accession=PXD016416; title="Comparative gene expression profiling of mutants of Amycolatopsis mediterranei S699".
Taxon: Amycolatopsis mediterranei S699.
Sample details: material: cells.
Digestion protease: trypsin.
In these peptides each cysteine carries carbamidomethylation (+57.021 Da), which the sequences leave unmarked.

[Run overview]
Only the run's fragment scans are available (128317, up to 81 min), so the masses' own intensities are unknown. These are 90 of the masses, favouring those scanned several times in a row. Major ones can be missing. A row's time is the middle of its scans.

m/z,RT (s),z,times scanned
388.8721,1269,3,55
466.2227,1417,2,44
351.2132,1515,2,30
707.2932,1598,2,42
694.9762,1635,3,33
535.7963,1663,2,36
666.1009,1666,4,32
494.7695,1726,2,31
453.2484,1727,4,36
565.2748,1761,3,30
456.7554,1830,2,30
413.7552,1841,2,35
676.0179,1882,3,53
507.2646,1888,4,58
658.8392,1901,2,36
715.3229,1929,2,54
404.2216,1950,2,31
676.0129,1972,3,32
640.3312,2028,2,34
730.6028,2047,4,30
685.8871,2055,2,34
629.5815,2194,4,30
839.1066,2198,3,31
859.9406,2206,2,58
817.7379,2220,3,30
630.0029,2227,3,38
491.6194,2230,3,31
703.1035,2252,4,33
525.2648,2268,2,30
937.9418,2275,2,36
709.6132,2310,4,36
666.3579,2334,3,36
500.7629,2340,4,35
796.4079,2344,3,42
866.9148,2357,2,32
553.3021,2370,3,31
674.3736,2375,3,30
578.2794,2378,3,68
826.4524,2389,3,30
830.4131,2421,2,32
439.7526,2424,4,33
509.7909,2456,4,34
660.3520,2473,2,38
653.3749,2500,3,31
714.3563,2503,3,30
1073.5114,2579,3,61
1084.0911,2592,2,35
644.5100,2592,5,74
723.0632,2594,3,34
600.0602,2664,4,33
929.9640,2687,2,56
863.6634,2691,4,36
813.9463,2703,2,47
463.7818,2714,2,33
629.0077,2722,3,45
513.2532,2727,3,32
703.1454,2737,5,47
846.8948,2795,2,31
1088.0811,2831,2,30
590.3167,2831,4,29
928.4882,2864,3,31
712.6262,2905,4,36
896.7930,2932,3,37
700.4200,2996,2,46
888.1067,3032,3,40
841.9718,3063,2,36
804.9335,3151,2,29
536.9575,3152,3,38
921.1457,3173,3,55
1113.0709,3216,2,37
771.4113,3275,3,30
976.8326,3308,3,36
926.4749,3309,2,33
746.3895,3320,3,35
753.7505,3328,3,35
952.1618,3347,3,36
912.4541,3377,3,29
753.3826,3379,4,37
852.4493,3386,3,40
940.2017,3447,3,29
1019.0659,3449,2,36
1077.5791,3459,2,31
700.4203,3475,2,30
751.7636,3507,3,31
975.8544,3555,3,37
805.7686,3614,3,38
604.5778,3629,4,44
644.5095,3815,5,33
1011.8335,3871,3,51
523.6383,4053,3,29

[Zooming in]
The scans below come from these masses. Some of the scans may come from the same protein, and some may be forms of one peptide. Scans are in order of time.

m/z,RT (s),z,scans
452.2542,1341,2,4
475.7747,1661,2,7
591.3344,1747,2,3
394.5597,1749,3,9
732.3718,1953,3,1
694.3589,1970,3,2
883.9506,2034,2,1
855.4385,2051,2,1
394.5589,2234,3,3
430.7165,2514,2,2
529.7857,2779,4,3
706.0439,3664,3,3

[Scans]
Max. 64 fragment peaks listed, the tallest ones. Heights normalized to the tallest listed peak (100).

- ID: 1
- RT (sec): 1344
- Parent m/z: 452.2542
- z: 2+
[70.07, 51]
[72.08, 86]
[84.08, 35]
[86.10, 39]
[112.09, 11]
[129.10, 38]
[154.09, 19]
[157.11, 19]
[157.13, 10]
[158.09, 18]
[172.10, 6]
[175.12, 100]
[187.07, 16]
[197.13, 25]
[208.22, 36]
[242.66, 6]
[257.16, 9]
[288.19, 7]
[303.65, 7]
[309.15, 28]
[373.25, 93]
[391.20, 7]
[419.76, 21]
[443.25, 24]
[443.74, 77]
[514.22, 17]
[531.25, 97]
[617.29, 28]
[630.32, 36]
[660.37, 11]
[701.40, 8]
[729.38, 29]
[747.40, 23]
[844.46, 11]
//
Peptide call: RSATDVVR, probability 99%
Fragment matches: 175.12 is y(1); 373.25 is y(3); 660.37 is y(6); 747.40 is y(7); 531.25 is b(5); 630.32 is b(6); 729.38 is b(7); 157.11 is y(1)-H2O; 158.09 is y(1)-NH3; 257.16 is y(2)-NH3; 514.22 is b(5)-NH3; 701.40 is a(7); 443.25 is p-H2O^2; 443.74 is p-NH3^2; 72.08 is immonium V; 112.09 is immonium R-NH3

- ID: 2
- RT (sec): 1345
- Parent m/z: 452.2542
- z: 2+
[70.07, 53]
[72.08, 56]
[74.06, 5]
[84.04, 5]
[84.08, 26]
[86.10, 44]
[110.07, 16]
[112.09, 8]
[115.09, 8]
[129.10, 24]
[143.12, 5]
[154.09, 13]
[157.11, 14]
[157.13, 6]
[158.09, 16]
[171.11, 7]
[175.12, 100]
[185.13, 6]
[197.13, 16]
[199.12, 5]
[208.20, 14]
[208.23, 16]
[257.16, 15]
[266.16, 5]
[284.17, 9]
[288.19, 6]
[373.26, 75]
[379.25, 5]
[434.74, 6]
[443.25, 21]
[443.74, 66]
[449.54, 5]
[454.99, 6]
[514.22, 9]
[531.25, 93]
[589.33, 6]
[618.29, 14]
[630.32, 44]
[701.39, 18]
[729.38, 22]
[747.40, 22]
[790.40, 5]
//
Same precursor as scan 1 and at about the same time. The peaks in common include scan 1's b(5), b(6), b(7), y(1), y(3) and y(7).
Peptide call: RSATDVVR, probability 99%
Fragment matches: 175.12 is y(1); 373.26 is y(3); 589.33 is y(5); 747.40 is y(7); 531.25 is b(5); 630.32 is b(6); 729.38 is b(7); 157.11 is y(1)-H2O; 158.09 is y(1)-NH3; 257.16 is y(2)-NH3; 514.22 is b(5)-NH3; 701.39 is a(7); 443.25 is p-H2O^2; 443.74 is p-NH3^2; 72.08 is immonium V; 74.06 is immonium T; 112.09 is immonium R-NH3

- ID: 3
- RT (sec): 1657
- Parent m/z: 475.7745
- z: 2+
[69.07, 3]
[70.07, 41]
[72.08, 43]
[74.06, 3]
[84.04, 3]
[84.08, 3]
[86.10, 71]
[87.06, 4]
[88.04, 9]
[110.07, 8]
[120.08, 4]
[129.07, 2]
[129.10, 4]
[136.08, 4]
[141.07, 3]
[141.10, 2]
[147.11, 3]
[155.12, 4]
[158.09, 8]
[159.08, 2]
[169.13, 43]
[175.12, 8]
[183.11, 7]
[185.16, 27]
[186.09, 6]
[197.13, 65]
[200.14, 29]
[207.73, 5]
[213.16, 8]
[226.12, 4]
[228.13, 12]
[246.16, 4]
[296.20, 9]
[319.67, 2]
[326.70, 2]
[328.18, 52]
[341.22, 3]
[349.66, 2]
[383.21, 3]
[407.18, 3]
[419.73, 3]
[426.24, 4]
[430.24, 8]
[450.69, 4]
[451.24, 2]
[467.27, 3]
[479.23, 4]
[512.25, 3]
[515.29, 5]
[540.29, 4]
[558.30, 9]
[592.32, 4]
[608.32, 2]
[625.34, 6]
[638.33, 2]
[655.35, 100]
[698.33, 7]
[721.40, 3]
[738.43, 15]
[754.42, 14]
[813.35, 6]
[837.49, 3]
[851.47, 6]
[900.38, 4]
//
Peptide call: VPVPQGTRP, probability 99%
Fragment matches: 430.24 is y(4); 558.30 is y(5); 655.35 is y(6); 328.18 is y(6)^2; 754.42 is y(7); 851.47 is y(8); 426.24 is y(8)^2; 197.13 is b(2); 296.20 is b(3); 540.29 is y(5)-H2O; 638.33 is y(6)-NH3; 319.67 is y(6)-NH3^2; 169.13 is a(2); 141.07 is internal GT-H2O; 158.09 is internal QG-CO; 159.08 is internal GT; 186.09 is internal QG; 226.12 is internal PQ; 70.07 is immonium P; 72.08 is immonium V; 74.06 is immonium T; 84.04 is immonium Q-NH3
Probable co-eluting peptide: NLINASDGEEHAR/3 at m/z 475.90, with 175.12 is y(1); 228.13 is b(2); 246.16 is y(2); 341.22 is b(3); 383.21 is y(3); 512.25 is y(4); 813.35 is y(7); 900.38 is y(8)

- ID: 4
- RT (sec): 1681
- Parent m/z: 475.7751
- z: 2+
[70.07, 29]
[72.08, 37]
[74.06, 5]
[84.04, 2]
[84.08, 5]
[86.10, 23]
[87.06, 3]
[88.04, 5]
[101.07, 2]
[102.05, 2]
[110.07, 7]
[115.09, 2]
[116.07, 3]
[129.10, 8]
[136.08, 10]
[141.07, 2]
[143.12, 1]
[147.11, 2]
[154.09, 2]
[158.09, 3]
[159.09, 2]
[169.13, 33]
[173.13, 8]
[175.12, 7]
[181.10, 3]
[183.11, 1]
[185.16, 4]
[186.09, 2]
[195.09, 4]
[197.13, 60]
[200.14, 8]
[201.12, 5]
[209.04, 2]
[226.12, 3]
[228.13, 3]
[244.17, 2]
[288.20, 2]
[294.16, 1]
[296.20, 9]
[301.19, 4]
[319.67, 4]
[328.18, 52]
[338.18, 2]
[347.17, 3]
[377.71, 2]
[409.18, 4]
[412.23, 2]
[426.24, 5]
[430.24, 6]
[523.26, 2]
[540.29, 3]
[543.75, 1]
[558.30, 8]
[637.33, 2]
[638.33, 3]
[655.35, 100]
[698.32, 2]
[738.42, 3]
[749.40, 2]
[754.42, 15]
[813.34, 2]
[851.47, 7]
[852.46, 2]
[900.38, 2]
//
Same precursor as scan 3 and at about the same time. Recurring here: that scan's b(3), y(4), y(5), y(6), y(6)^2, y(7), y(8) and y(8)^2.
Peptide call: VPVPQGTRP, probability 99%
Fragment matches: 116.07 is y(1); 430.24 is y(4); 558.30 is y(5); 655.35 is y(6); 328.18 is y(6)^2; 754.42 is y(7); 377.71 is y(7)^2; 851.47 is y(8); 426.24 is y(8)^2; 197.13 is b(2); 296.20 is b(3); 412.23 is y(4)-H2O; 540.29 is y(5)-H2O; 638.33 is y(6)-NH3; 319.67 is y(6)-NH3^2; 169.13 is a(2); 158.09 is internal QG-CO; 186.09 is internal QG; 226.12 is internal PQ; 70.07 is immonium P; 72.08 is immonium V; 74.06 is immonium T; 84.04 is immonium Q-NH3; 101.07 is immonium Q

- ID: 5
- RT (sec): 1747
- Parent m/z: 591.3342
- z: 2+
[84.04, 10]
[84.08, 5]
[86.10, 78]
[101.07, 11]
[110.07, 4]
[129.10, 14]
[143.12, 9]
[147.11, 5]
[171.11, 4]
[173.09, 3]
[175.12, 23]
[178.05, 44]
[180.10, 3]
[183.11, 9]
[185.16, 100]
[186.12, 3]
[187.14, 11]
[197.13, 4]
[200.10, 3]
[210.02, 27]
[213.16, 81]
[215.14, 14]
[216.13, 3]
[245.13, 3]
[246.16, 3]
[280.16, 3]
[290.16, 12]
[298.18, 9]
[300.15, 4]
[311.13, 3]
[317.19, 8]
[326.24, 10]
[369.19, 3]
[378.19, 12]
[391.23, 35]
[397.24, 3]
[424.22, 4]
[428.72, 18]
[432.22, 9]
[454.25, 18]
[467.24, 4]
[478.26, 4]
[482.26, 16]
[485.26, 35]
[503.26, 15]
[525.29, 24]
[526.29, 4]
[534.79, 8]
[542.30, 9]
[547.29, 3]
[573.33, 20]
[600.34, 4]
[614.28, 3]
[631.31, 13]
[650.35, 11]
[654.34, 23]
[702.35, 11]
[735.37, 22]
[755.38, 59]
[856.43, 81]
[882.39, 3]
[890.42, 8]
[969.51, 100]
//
Peptide call: LVLTTEAHAAR, probability 99%
Fragment matches: 175.12 is y(1); 246.16 is y(2); 317.19 is y(3); 454.25 is y(4); 525.29 is y(5); 654.34 is y(6); 755.38 is y(7); 378.19 is y(7)^2; 856.43 is y(8); 428.72 is y(8)^2; 969.51 is y(9); 485.26 is y(9)^2; 534.79 is y(10)^2; 213.16 is b(2); 326.24 is b(3); 369.19 is y(7)-H2O^2; 526.29 is y(10)-NH3^2; 185.16 is a(2); 187.14 is internal LT-CO; 197.13 is internal LT-H2O; 215.14 is internal LT; 84.04 is immonium E-H2O; 86.10 is immonium L/I; 110.07 is immonium H

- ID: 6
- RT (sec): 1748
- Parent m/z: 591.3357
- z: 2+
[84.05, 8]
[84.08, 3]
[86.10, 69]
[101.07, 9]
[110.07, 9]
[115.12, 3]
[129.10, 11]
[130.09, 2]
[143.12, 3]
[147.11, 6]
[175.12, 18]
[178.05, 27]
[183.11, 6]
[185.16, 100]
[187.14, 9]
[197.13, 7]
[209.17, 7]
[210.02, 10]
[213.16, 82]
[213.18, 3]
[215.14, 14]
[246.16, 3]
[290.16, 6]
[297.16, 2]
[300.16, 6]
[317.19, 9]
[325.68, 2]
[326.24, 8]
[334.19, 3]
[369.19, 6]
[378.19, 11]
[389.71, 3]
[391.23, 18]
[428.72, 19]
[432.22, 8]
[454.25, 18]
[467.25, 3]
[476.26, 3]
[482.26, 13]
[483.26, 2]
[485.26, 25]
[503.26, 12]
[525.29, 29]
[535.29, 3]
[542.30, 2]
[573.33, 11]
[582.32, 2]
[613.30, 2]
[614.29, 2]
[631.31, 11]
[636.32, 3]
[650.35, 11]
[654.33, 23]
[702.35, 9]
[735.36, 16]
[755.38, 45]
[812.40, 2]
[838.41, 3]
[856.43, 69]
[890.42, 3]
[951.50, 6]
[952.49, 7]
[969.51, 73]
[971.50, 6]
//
The same precursor as scan 5 and at about the same time. Recurring here: that scan's y(5), y(6), y(7), y(7)^2, y(8), y(8)^2, y(9) and y(9)^2.
Peptide call: LVLTTEAHAAR, probability 99%
Fragment matches: 175.12 is y(1); 246.16 is y(2); 317.19 is y(3); 454.25 is y(4); 525.29 is y(5); 654.33 is y(6); 755.38 is y(7); 378.19 is y(7)^2; 856.43 is y(8); 428.72 is y(8)^2; 969.51 is y(9); 485.26 is y(9)^2; 213.16 is b(2); 326.24 is b(3); 636.32 is y(6)-H2O; 369.19 is y(7)-H2O^2; 838.41 is y(8)-H2O; 951.50 is y(9)-H2O; 952.49 is y(9)-NH3; 476.26 is y(9)-H2O^2; 185.16 is a(2); 187.14 is internal LT-CO; 197.13 is internal LT-H2O; 215.14 is internal LT; 84.05 is immonium E-H2O; 86.10 is immonium L/I; 110.07 is immonium H

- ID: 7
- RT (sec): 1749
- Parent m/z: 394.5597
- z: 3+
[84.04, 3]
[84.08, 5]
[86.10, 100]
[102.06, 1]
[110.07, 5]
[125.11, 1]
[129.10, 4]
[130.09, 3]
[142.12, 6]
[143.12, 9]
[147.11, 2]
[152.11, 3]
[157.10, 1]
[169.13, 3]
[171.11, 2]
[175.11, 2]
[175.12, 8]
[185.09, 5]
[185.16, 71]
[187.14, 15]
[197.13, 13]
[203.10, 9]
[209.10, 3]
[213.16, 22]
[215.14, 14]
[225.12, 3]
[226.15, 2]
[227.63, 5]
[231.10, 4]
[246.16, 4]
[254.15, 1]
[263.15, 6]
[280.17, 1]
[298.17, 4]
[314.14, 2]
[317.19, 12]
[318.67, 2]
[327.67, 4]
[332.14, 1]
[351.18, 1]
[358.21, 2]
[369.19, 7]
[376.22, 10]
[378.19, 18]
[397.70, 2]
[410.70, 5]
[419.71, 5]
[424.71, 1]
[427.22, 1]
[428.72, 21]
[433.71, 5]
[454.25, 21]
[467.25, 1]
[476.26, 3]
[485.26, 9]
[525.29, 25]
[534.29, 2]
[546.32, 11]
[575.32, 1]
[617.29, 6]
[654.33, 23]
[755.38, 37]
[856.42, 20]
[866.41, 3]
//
Same neutral mass as scan 6, at another charge and at about the same time. The peaks in common include that scan's y(4), y(5), y(6), y(7), y(7)^2, y(8), y(8)^2 and y(9)^2.
Peptide call: LVLTTEAHAAR, probability 99%
Fragment matches: 175.12 is y(1); 246.16 is y(2); 317.19 is y(3); 454.25 is y(4); 227.63 is y(4)^2; 525.29 is y(5); 263.15 is y(5)^2; 654.33 is y(6); 327.67 is y(6)^2; 755.38 is y(7); 378.19 is y(7)^2; 856.42 is y(8); 428.72 is y(8)^2; 485.26 is y(9)^2; 213.16 is b(2); 318.67 is y(6)-H2O^2; 369.19 is y(7)-H2O^2; 419.71 is y(8)-H2O^2; 476.26 is y(9)-H2O^2; 185.16 is a(2); 175.11 is internal TT-CO; 185.09 is internal TT-H2O; 187.14 is internal LT-CO; 197.13 is internal LT-H2O; 203.10 is internal TT; 209.10 is internal AH; 215.14 is internal LT; 231.10 is internal TE; 314.14 is internal TTE-H2O; 332.14 is internal TTE; 351.18 is internal AHAA; 84.04 is immonium E-H2O; 86.10 is immonium L/I; 102.06 is immonium E; 110.07 is immonium H

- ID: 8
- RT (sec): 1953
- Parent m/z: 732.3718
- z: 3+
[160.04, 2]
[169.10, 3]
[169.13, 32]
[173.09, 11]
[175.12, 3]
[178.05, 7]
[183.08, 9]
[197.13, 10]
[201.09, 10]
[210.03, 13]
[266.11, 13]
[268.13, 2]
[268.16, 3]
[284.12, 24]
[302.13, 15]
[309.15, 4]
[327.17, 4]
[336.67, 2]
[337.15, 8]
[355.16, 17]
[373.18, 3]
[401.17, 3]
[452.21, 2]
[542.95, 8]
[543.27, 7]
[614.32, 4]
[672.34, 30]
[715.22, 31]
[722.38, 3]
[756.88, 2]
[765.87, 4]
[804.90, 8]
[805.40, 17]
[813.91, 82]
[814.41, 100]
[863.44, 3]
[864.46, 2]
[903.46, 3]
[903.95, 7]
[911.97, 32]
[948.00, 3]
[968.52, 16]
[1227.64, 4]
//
Peptide call: EATAPVPSTNGTTPAKPAGASRN, probability 90%
Fragment matches: 672.34 is y(7); 336.67 is y(7)^2; 968.52 is y(10); 1227.64 is y(13); 614.32 is y(13)^2; 813.91 is y(17)^2; 863.44 is y(18)^2; 911.97 is y(19)^2; 201.09 is b(2); 302.13 is b(3); 373.18 is b(4); 804.90 is y(17)-H2O^2; 805.40 is y(17)-NH3^2; 903.46 is y(19)-NH3^2; 183.08 is b(2)-H2O; 284.12 is b(3)-H2O; 355.16 is b(4)-H2O; 452.21 is b(5)-H2O; 173.09 is a(2); 169.10 is internal AP; 169.13 is internal PV-CO; 197.13 is internal PV; 268.16 is internal APV; 814.41 is y(17)^2 iso1

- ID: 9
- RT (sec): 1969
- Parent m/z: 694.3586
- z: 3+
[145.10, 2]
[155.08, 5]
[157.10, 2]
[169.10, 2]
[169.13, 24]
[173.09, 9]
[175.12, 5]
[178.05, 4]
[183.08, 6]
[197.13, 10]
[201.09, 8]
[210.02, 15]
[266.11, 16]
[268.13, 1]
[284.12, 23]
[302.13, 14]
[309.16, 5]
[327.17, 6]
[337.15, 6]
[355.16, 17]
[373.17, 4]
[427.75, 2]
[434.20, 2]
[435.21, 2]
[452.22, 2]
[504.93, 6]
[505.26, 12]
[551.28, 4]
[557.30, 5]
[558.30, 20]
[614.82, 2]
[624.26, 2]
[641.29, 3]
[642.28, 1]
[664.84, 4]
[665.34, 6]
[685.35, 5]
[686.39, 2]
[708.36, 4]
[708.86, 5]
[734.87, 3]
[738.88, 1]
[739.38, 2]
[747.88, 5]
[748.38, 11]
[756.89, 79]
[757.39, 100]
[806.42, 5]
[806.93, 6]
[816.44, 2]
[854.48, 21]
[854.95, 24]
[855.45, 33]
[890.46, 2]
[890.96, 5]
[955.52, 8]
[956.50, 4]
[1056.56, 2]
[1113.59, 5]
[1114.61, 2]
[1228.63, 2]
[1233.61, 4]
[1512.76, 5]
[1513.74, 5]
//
Relative to scan 8, the neutral mass is about 114.04 Da lighter. Recurring here: that scan's b(2), b(3) and b(4). Shifted by that mass, divided by the ion's charge: that scan's y(7) to 558.30 (y(6) here), y(10) to 854.48 (y(9) here), y(13) to 1113.59 (y(12) here), y(13)^2 to 557.30 (y(12)^2 here), y(17)^2 to 756.89 (y(16)^2 here).
Peptide call: EATAPVPSTNGTTPAKPAGASR, probability 99%
Fragment matches: 175.12 is y(1); 558.30 is y(6); 686.39 is y(7); 854.48 is y(9); 427.75 is y(9)^2; 955.52 is y(10); 1056.56 is y(11); 1113.59 is y(12); 557.30 is y(12)^2; 664.84 is y(14)^2; 708.36 is y(15)^2; 1512.76 is y(16); 756.89 is y(16)^2; 806.42 is y(17)^2; 854.95 is y(18)^2; 890.46 is y(19)^2; 201.09 is b(2); 302.13 is b(3); 373.17 is b(4); 747.88 is y(16)-H2O^2; 748.38 is y(16)-NH3^2; 183.08 is b(2)-H2O; 284.12 is b(3)-H2O; 355.16 is b(4)-H2O; 452.22 is b(5)-H2O; 551.28 is b(6)-H2O; 173.09 is a(2); 169.10 is internal AP; 169.13 is internal PV-CO; 197.13 is internal PV; 665.34 is y(14)^2 iso1; 708.86 is y(15)^2 iso1; 757.39 is y(16)^2 iso1; 806.93 is y(17)^2 iso1; 855.45 is y(18)^2 iso1

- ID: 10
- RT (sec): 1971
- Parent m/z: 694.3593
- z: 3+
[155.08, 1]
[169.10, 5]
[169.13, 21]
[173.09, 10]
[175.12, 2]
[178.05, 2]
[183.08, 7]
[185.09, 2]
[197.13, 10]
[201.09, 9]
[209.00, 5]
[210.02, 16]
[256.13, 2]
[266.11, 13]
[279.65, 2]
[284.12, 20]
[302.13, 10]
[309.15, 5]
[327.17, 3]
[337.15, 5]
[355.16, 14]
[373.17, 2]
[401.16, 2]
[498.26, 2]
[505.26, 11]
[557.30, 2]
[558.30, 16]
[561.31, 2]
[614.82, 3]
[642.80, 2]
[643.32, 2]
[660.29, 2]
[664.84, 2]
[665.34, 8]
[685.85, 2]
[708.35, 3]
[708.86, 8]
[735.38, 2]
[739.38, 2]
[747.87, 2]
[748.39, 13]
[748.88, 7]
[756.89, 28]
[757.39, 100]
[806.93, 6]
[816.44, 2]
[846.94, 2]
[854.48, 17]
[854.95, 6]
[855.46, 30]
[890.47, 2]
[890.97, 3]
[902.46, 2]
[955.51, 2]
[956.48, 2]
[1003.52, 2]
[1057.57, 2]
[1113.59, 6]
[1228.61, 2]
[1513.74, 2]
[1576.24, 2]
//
Same precursor as scan 9 and at about the same time. Shared peaks include scan 9's y(9), y(12), y(12)^2, y(14)^2, y(15)^2, y(16)^2, y(18)^2 and y(19)^2.
Peptide call: EATAPVPSTNGTTPAKPAGASR, probability 90%
Fragment matches: 175.12 is y(1); 558.30 is y(6); 279.65 is y(6)^2; 854.48 is y(9); 1113.59 is y(12); 557.30 is y(12)^2; 664.84 is y(14)^2; 708.35 is y(15)^2; 756.89 is y(16)^2; 854.95 is y(18)^2; 890.47 is y(19)^2; 201.09 is b(2); 302.13 is b(3); 373.17 is b(4); 747.87 is y(16)-H2O^2; 748.39 is y(16)-NH3^2; 183.08 is b(2)-H2O; 284.12 is b(3)-H2O; 355.16 is b(4)-H2O; 735.38 is b(8)-H2O; 173.09 is a(2); 890.97 is y(19)^2 iso1

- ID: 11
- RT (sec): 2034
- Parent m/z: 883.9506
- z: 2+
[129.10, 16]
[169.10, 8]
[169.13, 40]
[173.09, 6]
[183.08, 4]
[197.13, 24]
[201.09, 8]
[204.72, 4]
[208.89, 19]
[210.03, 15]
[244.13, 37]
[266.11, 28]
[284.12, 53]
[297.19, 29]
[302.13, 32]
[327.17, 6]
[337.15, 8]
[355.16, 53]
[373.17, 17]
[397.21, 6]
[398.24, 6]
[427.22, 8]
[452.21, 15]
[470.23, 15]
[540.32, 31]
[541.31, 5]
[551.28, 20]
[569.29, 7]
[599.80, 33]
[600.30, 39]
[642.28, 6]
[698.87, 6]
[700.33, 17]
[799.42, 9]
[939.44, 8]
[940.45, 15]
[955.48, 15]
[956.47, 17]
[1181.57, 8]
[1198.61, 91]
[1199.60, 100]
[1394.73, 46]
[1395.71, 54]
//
Relative to scan 9, the neutral mass is about 314.17 Da lighter. The peaks in common include scan 9's b(2), b(3) and b(4). Moved by the same mass, divided by the ion's charge: scan 9's y(6) to 244.13 (y(3) here), y(9) to 540.32 (y(6) here), y(12) to 799.42 (y(9) here), y(15)^2 to 551.28 (y(12)^2 here), y(16) to 1198.61 (y(13) here).
Peptide call: EATAPVPSTNGTTPAKPAG, probability 99%
Fragment matches: 244.13 is y(3); 540.32 is y(6); 799.42 is y(9); 551.28 is y(12)^2; 1198.61 is y(13); 599.80 is y(13)^2; 1394.73 is y(15); 201.09 is b(2); 302.13 is b(3); 373.17 is b(4); 470.23 is b(5); 569.29 is b(6); 1181.57 is y(13)-NH3; 183.08 is b(2)-H2O; 284.12 is b(3)-H2O; 355.16 is b(4)-H2O; 452.21 is b(5)-H2O; 173.09 is a(2); 169.10 is internal AP; 169.13 is internal PV-CO; 197.13 is internal PV; 297.19 is internal PAK; 398.24 is internal TPAK; 600.30 is y(13)^2 iso1

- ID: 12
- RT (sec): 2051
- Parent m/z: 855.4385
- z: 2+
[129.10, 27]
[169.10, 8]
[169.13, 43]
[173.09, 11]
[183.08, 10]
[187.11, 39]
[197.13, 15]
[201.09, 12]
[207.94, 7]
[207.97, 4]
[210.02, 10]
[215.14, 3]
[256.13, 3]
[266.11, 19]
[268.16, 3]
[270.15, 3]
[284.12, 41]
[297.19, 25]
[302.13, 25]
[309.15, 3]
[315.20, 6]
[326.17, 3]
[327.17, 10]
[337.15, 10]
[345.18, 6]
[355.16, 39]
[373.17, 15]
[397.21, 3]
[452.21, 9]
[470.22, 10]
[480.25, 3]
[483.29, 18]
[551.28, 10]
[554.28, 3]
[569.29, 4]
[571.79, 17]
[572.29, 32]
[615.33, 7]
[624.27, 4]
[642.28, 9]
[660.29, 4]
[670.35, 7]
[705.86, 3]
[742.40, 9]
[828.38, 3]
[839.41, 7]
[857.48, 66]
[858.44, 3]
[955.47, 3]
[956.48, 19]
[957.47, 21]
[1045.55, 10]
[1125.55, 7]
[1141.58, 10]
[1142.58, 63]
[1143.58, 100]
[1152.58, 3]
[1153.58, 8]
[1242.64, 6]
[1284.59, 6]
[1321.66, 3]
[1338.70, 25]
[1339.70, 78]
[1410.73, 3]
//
Relative to scan 11, the neutral mass is about 57.02 Da lighter. The peaks in common include scan 11's b(2), b(3), b(4), b(5) and b(6). Moved by the same mass: that scan's y(3) to 187.11 (y(2) here), y(6) to 483.29 (y(5) here), y(9) to 742.40 (y(8) here), y(13) to 1141.58 (y(12) here).
Peptide call: EATAPVPSTNGTTPAKPA, probability 99%
Fragment matches: 187.11 is y(2); 315.20 is y(3); 483.29 is y(5); 742.40 is y(8); 1141.58 is y(12); 201.09 is b(2); 302.13 is b(3); 373.17 is b(4); 470.22 is b(5); 569.29 is b(6); 169.10 is y(2)-H2O; 297.19 is y(3)-H2O; 183.08 is b(2)-H2O; 284.12 is b(3)-H2O; 355.16 is b(4)-H2O; 452.21 is b(5)-H2O; 551.28 is b(6)-H2O; 173.09 is a(2); 345.18 is a(4); 268.16 is internal APV; 270.15 is internal TAP

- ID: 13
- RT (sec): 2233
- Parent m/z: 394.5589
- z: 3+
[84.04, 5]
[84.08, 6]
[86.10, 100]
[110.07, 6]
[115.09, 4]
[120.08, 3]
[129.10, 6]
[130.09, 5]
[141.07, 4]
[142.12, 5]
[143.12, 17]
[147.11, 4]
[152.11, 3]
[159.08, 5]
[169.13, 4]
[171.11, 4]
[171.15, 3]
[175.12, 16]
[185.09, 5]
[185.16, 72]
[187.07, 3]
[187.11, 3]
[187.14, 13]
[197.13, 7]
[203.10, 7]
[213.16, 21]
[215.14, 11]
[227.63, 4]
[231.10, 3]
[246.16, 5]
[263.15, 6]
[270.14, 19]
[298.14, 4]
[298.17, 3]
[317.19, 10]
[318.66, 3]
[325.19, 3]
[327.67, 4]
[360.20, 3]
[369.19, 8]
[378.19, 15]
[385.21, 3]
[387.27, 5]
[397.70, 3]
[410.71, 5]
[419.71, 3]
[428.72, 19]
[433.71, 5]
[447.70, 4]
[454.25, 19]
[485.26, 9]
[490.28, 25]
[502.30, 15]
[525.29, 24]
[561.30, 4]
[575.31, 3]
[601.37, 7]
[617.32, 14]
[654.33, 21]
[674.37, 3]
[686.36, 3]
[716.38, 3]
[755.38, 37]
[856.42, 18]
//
Same neutral mass as scan 5, in a different charge state, but 8 min later. Shared peaks include that scan's y(4), y(5), y(6), y(7), y(7)^2, y(8), y(8)^2 and y(9)^2.
Peptide call: LVLTTEAHAAR, probability 99%
Fragment matches: 175.12 is y(1); 246.16 is y(2); 317.19 is y(3); 454.25 is y(4); 227.63 is y(4)^2; 525.29 is y(5); 263.15 is y(5)^2; 654.33 is y(6); 327.67 is y(6)^2; 755.38 is y(7); 378.19 is y(7)^2; 856.42 is y(8); 428.72 is y(8)^2; 485.26 is y(9)^2; 213.16 is b(2); 318.66 is y(6)-H2O^2; 369.19 is y(7)-H2O^2; 419.71 is y(8)-H2O^2; 185.16 is a(2); 185.09 is internal TT-H2O; 187.14 is internal LT-CO; 197.13 is internal LT-H2O; 203.10 is internal TT; 215.14 is internal LT; 231.10 is internal TE; 84.04 is immonium E-H2O; 86.10 is immonium L/I; 110.07 is immonium H

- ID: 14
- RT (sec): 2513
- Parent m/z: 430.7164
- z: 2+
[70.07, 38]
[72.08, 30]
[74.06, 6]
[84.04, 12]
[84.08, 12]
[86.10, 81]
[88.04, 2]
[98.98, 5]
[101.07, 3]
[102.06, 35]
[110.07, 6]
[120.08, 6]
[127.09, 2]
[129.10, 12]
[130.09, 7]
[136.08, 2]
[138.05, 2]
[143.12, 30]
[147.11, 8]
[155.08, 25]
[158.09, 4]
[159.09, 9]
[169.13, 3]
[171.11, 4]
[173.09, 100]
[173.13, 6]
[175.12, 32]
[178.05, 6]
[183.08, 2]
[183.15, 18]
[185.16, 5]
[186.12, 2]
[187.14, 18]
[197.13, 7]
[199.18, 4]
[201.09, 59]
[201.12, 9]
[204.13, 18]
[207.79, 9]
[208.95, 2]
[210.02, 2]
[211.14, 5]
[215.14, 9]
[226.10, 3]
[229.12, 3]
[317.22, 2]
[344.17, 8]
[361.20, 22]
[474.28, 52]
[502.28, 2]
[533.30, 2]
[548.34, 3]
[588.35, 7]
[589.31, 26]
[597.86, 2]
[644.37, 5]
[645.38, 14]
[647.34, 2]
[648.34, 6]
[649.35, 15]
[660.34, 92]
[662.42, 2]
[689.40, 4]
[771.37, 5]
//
Peptide call: AEADLWR, probability 99%
Fragment matches: 175.12 is y(1); 361.20 is y(2); 474.28 is y(3); 589.31 is y(4); 660.34 is y(5); 201.09 is b(2); 158.09 is y(1)-NH3; 344.17 is y(2)-NH3; 183.08 is b(2)-H2O; 173.09 is a(2); 229.12 is internal DL; 84.04 is immonium E-H2O; 86.10 is immonium L/I; 88.04 is immonium D; 102.06 is immonium E; 159.09 is immonium W

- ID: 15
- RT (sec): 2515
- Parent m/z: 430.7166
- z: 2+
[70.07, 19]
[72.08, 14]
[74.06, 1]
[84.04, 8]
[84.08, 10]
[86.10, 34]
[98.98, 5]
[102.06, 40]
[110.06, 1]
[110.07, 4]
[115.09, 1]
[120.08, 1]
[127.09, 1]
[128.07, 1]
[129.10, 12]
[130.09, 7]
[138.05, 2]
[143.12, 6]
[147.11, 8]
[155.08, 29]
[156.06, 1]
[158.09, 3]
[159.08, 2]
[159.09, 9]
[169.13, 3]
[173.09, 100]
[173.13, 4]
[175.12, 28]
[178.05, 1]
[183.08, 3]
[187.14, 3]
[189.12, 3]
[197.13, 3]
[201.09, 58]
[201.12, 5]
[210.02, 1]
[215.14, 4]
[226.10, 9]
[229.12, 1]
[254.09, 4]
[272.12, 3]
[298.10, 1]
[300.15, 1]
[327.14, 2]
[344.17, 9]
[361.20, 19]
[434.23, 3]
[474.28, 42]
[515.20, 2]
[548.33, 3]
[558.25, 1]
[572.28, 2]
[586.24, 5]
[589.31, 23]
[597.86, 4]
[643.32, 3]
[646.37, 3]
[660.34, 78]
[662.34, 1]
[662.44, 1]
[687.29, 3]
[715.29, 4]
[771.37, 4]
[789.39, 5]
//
Same precursor as scan 14 and at about the same time. Shared peaks include that scan's b(2), y(1), y(2), y(3), y(4) and y(5).
Peptide call: AEADLWR, probability 99%
Fragment matches: 175.12 is y(1); 361.20 is y(2); 474.28 is y(3); 589.31 is y(4); 660.34 is y(5); 789.39 is y(6); 201.09 is b(2); 272.12 is b(3); 158.09 is y(1)-NH3; 344.17 is y(2)-NH3; 572.28 is y(4)-NH3; 643.32 is y(5)-NH3; 771.37 is y(6)-H2O; 183.08 is b(2)-H2O; 173.09 is a(2); 201.12 is internal DL-CO; 229.12 is internal DL; 300.15 is internal ADL; 84.04 is immonium E-H2O; 86.10 is immonium L/I; 102.06 is immonium E; 159.09 is immonium W

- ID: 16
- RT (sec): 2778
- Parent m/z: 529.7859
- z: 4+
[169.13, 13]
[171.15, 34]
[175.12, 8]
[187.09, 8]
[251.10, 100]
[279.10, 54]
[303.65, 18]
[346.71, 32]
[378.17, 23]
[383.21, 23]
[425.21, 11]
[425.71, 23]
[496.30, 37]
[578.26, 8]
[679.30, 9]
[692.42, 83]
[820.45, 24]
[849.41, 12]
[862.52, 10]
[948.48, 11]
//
Peptide call: DYVVPDDLHTVAVPVLAHR, probability 90%
Fragment matches: 175.12 is y(1); 383.21 is y(3); 496.30 is y(4); 692.42 is y(6); 346.71 is y(6)^2; 862.52 is y(8); 820.45 is y(15)^2; 279.10 is b(2); 378.17 is b(3); 251.10 is a(2); 578.26 is internal PDDLH; 679.30 is internal PDDLHT

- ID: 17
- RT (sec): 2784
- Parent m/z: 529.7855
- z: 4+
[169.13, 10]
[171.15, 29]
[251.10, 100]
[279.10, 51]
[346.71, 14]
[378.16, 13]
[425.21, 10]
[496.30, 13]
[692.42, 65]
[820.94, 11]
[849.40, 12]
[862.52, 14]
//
The same precursor as scan 16 and at about the same time. Shared peaks include scan 16's b(2), b(3), y(4), y(6), y(6)^2 and y(8).
Peptide call: DYVVPDDLHTVAVPVLAHR, probability 90%
Fragment matches: 496.30 is y(4); 692.42 is y(6); 346.71 is y(6)^2; 862.52 is y(8); 279.10 is b(2); 378.16 is b(3); 251.10 is a(2)

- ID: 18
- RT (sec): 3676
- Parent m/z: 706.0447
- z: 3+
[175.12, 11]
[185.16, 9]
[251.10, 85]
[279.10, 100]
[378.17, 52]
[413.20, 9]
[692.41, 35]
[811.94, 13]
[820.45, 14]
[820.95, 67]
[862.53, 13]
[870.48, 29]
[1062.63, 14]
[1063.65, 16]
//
The same neutral mass as scan 17, at another charge, but 15 min later. Recurring here: that scan's b(2), b(3) and y(8).
Peptide call: DYVVPDDLHTVAVPVLAHR, probability 90%
Fragment matches: 175.12 is y(1); 862.53 is y(8); 820.45 is y(15)^2; 279.10 is b(2); 378.17 is b(3); 811.94 is y(15)-NH3^2; 251.10 is a(2)

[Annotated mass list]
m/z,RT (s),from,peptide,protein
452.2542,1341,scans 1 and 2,RSATDVVR,MoxR-like ATPase (A0A9R0P2F0)
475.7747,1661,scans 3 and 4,VPVPQGTRP,MoxR-like ATPase (A0A9R0P2F0)
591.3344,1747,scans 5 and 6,LVLTTEAHAAR,MoxR-like ATPase (A0A9R0P2F0)
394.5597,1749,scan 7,LVLTTEAHAAR,MoxR-like ATPase (A0A9R0P2F0)
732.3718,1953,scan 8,EATAPVPSTNGTTPAKPAGASRN,Uncharacterized protein (A0A9R0U4C7)
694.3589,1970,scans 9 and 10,EATAPVPSTNGTTPAKPAGASR,Uncharacterized protein (A0A9R0U4C7)
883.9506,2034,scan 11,EATAPVPSTNGTTPAKPAG,Uncharacterized protein (A0A9R0U4C7)
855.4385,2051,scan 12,EATAPVPSTNGTTPAKPA,Uncharacterized protein (A0A9R0U4C7)
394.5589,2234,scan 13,LVLTTEAHAAR,MoxR-like ATPase (A0A9R0P2F0)
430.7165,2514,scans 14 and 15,AEADLWR,Uncharacterized protein (A0A9R0U4C7)
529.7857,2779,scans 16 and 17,DYVVPDDLHTVAVPVLAHR,MoxR-like ATPase (A0A9R0P2F0)
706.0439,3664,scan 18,DYVVPDDLHTVAVPVLAHR,MoxR-like ATPase (A0A9R0P2F0)

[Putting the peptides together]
- Scans 1, 2, 3, 4, 5, 6, 7, 13, 16, 17 and 18: 4 peptides of MoxR-like ATPase (RAM_32145, A0A9R0P2F0). These scans cover residues 266-303 and 309-317 of its 317 residues.
- Scans 8, 9, 10, 11, 12, 14 and 15: 5 peptides of Uncharacterized protein (RAM_00120, A0A9R0U4C7). These scans cover residues 26-55 of its 55 residues.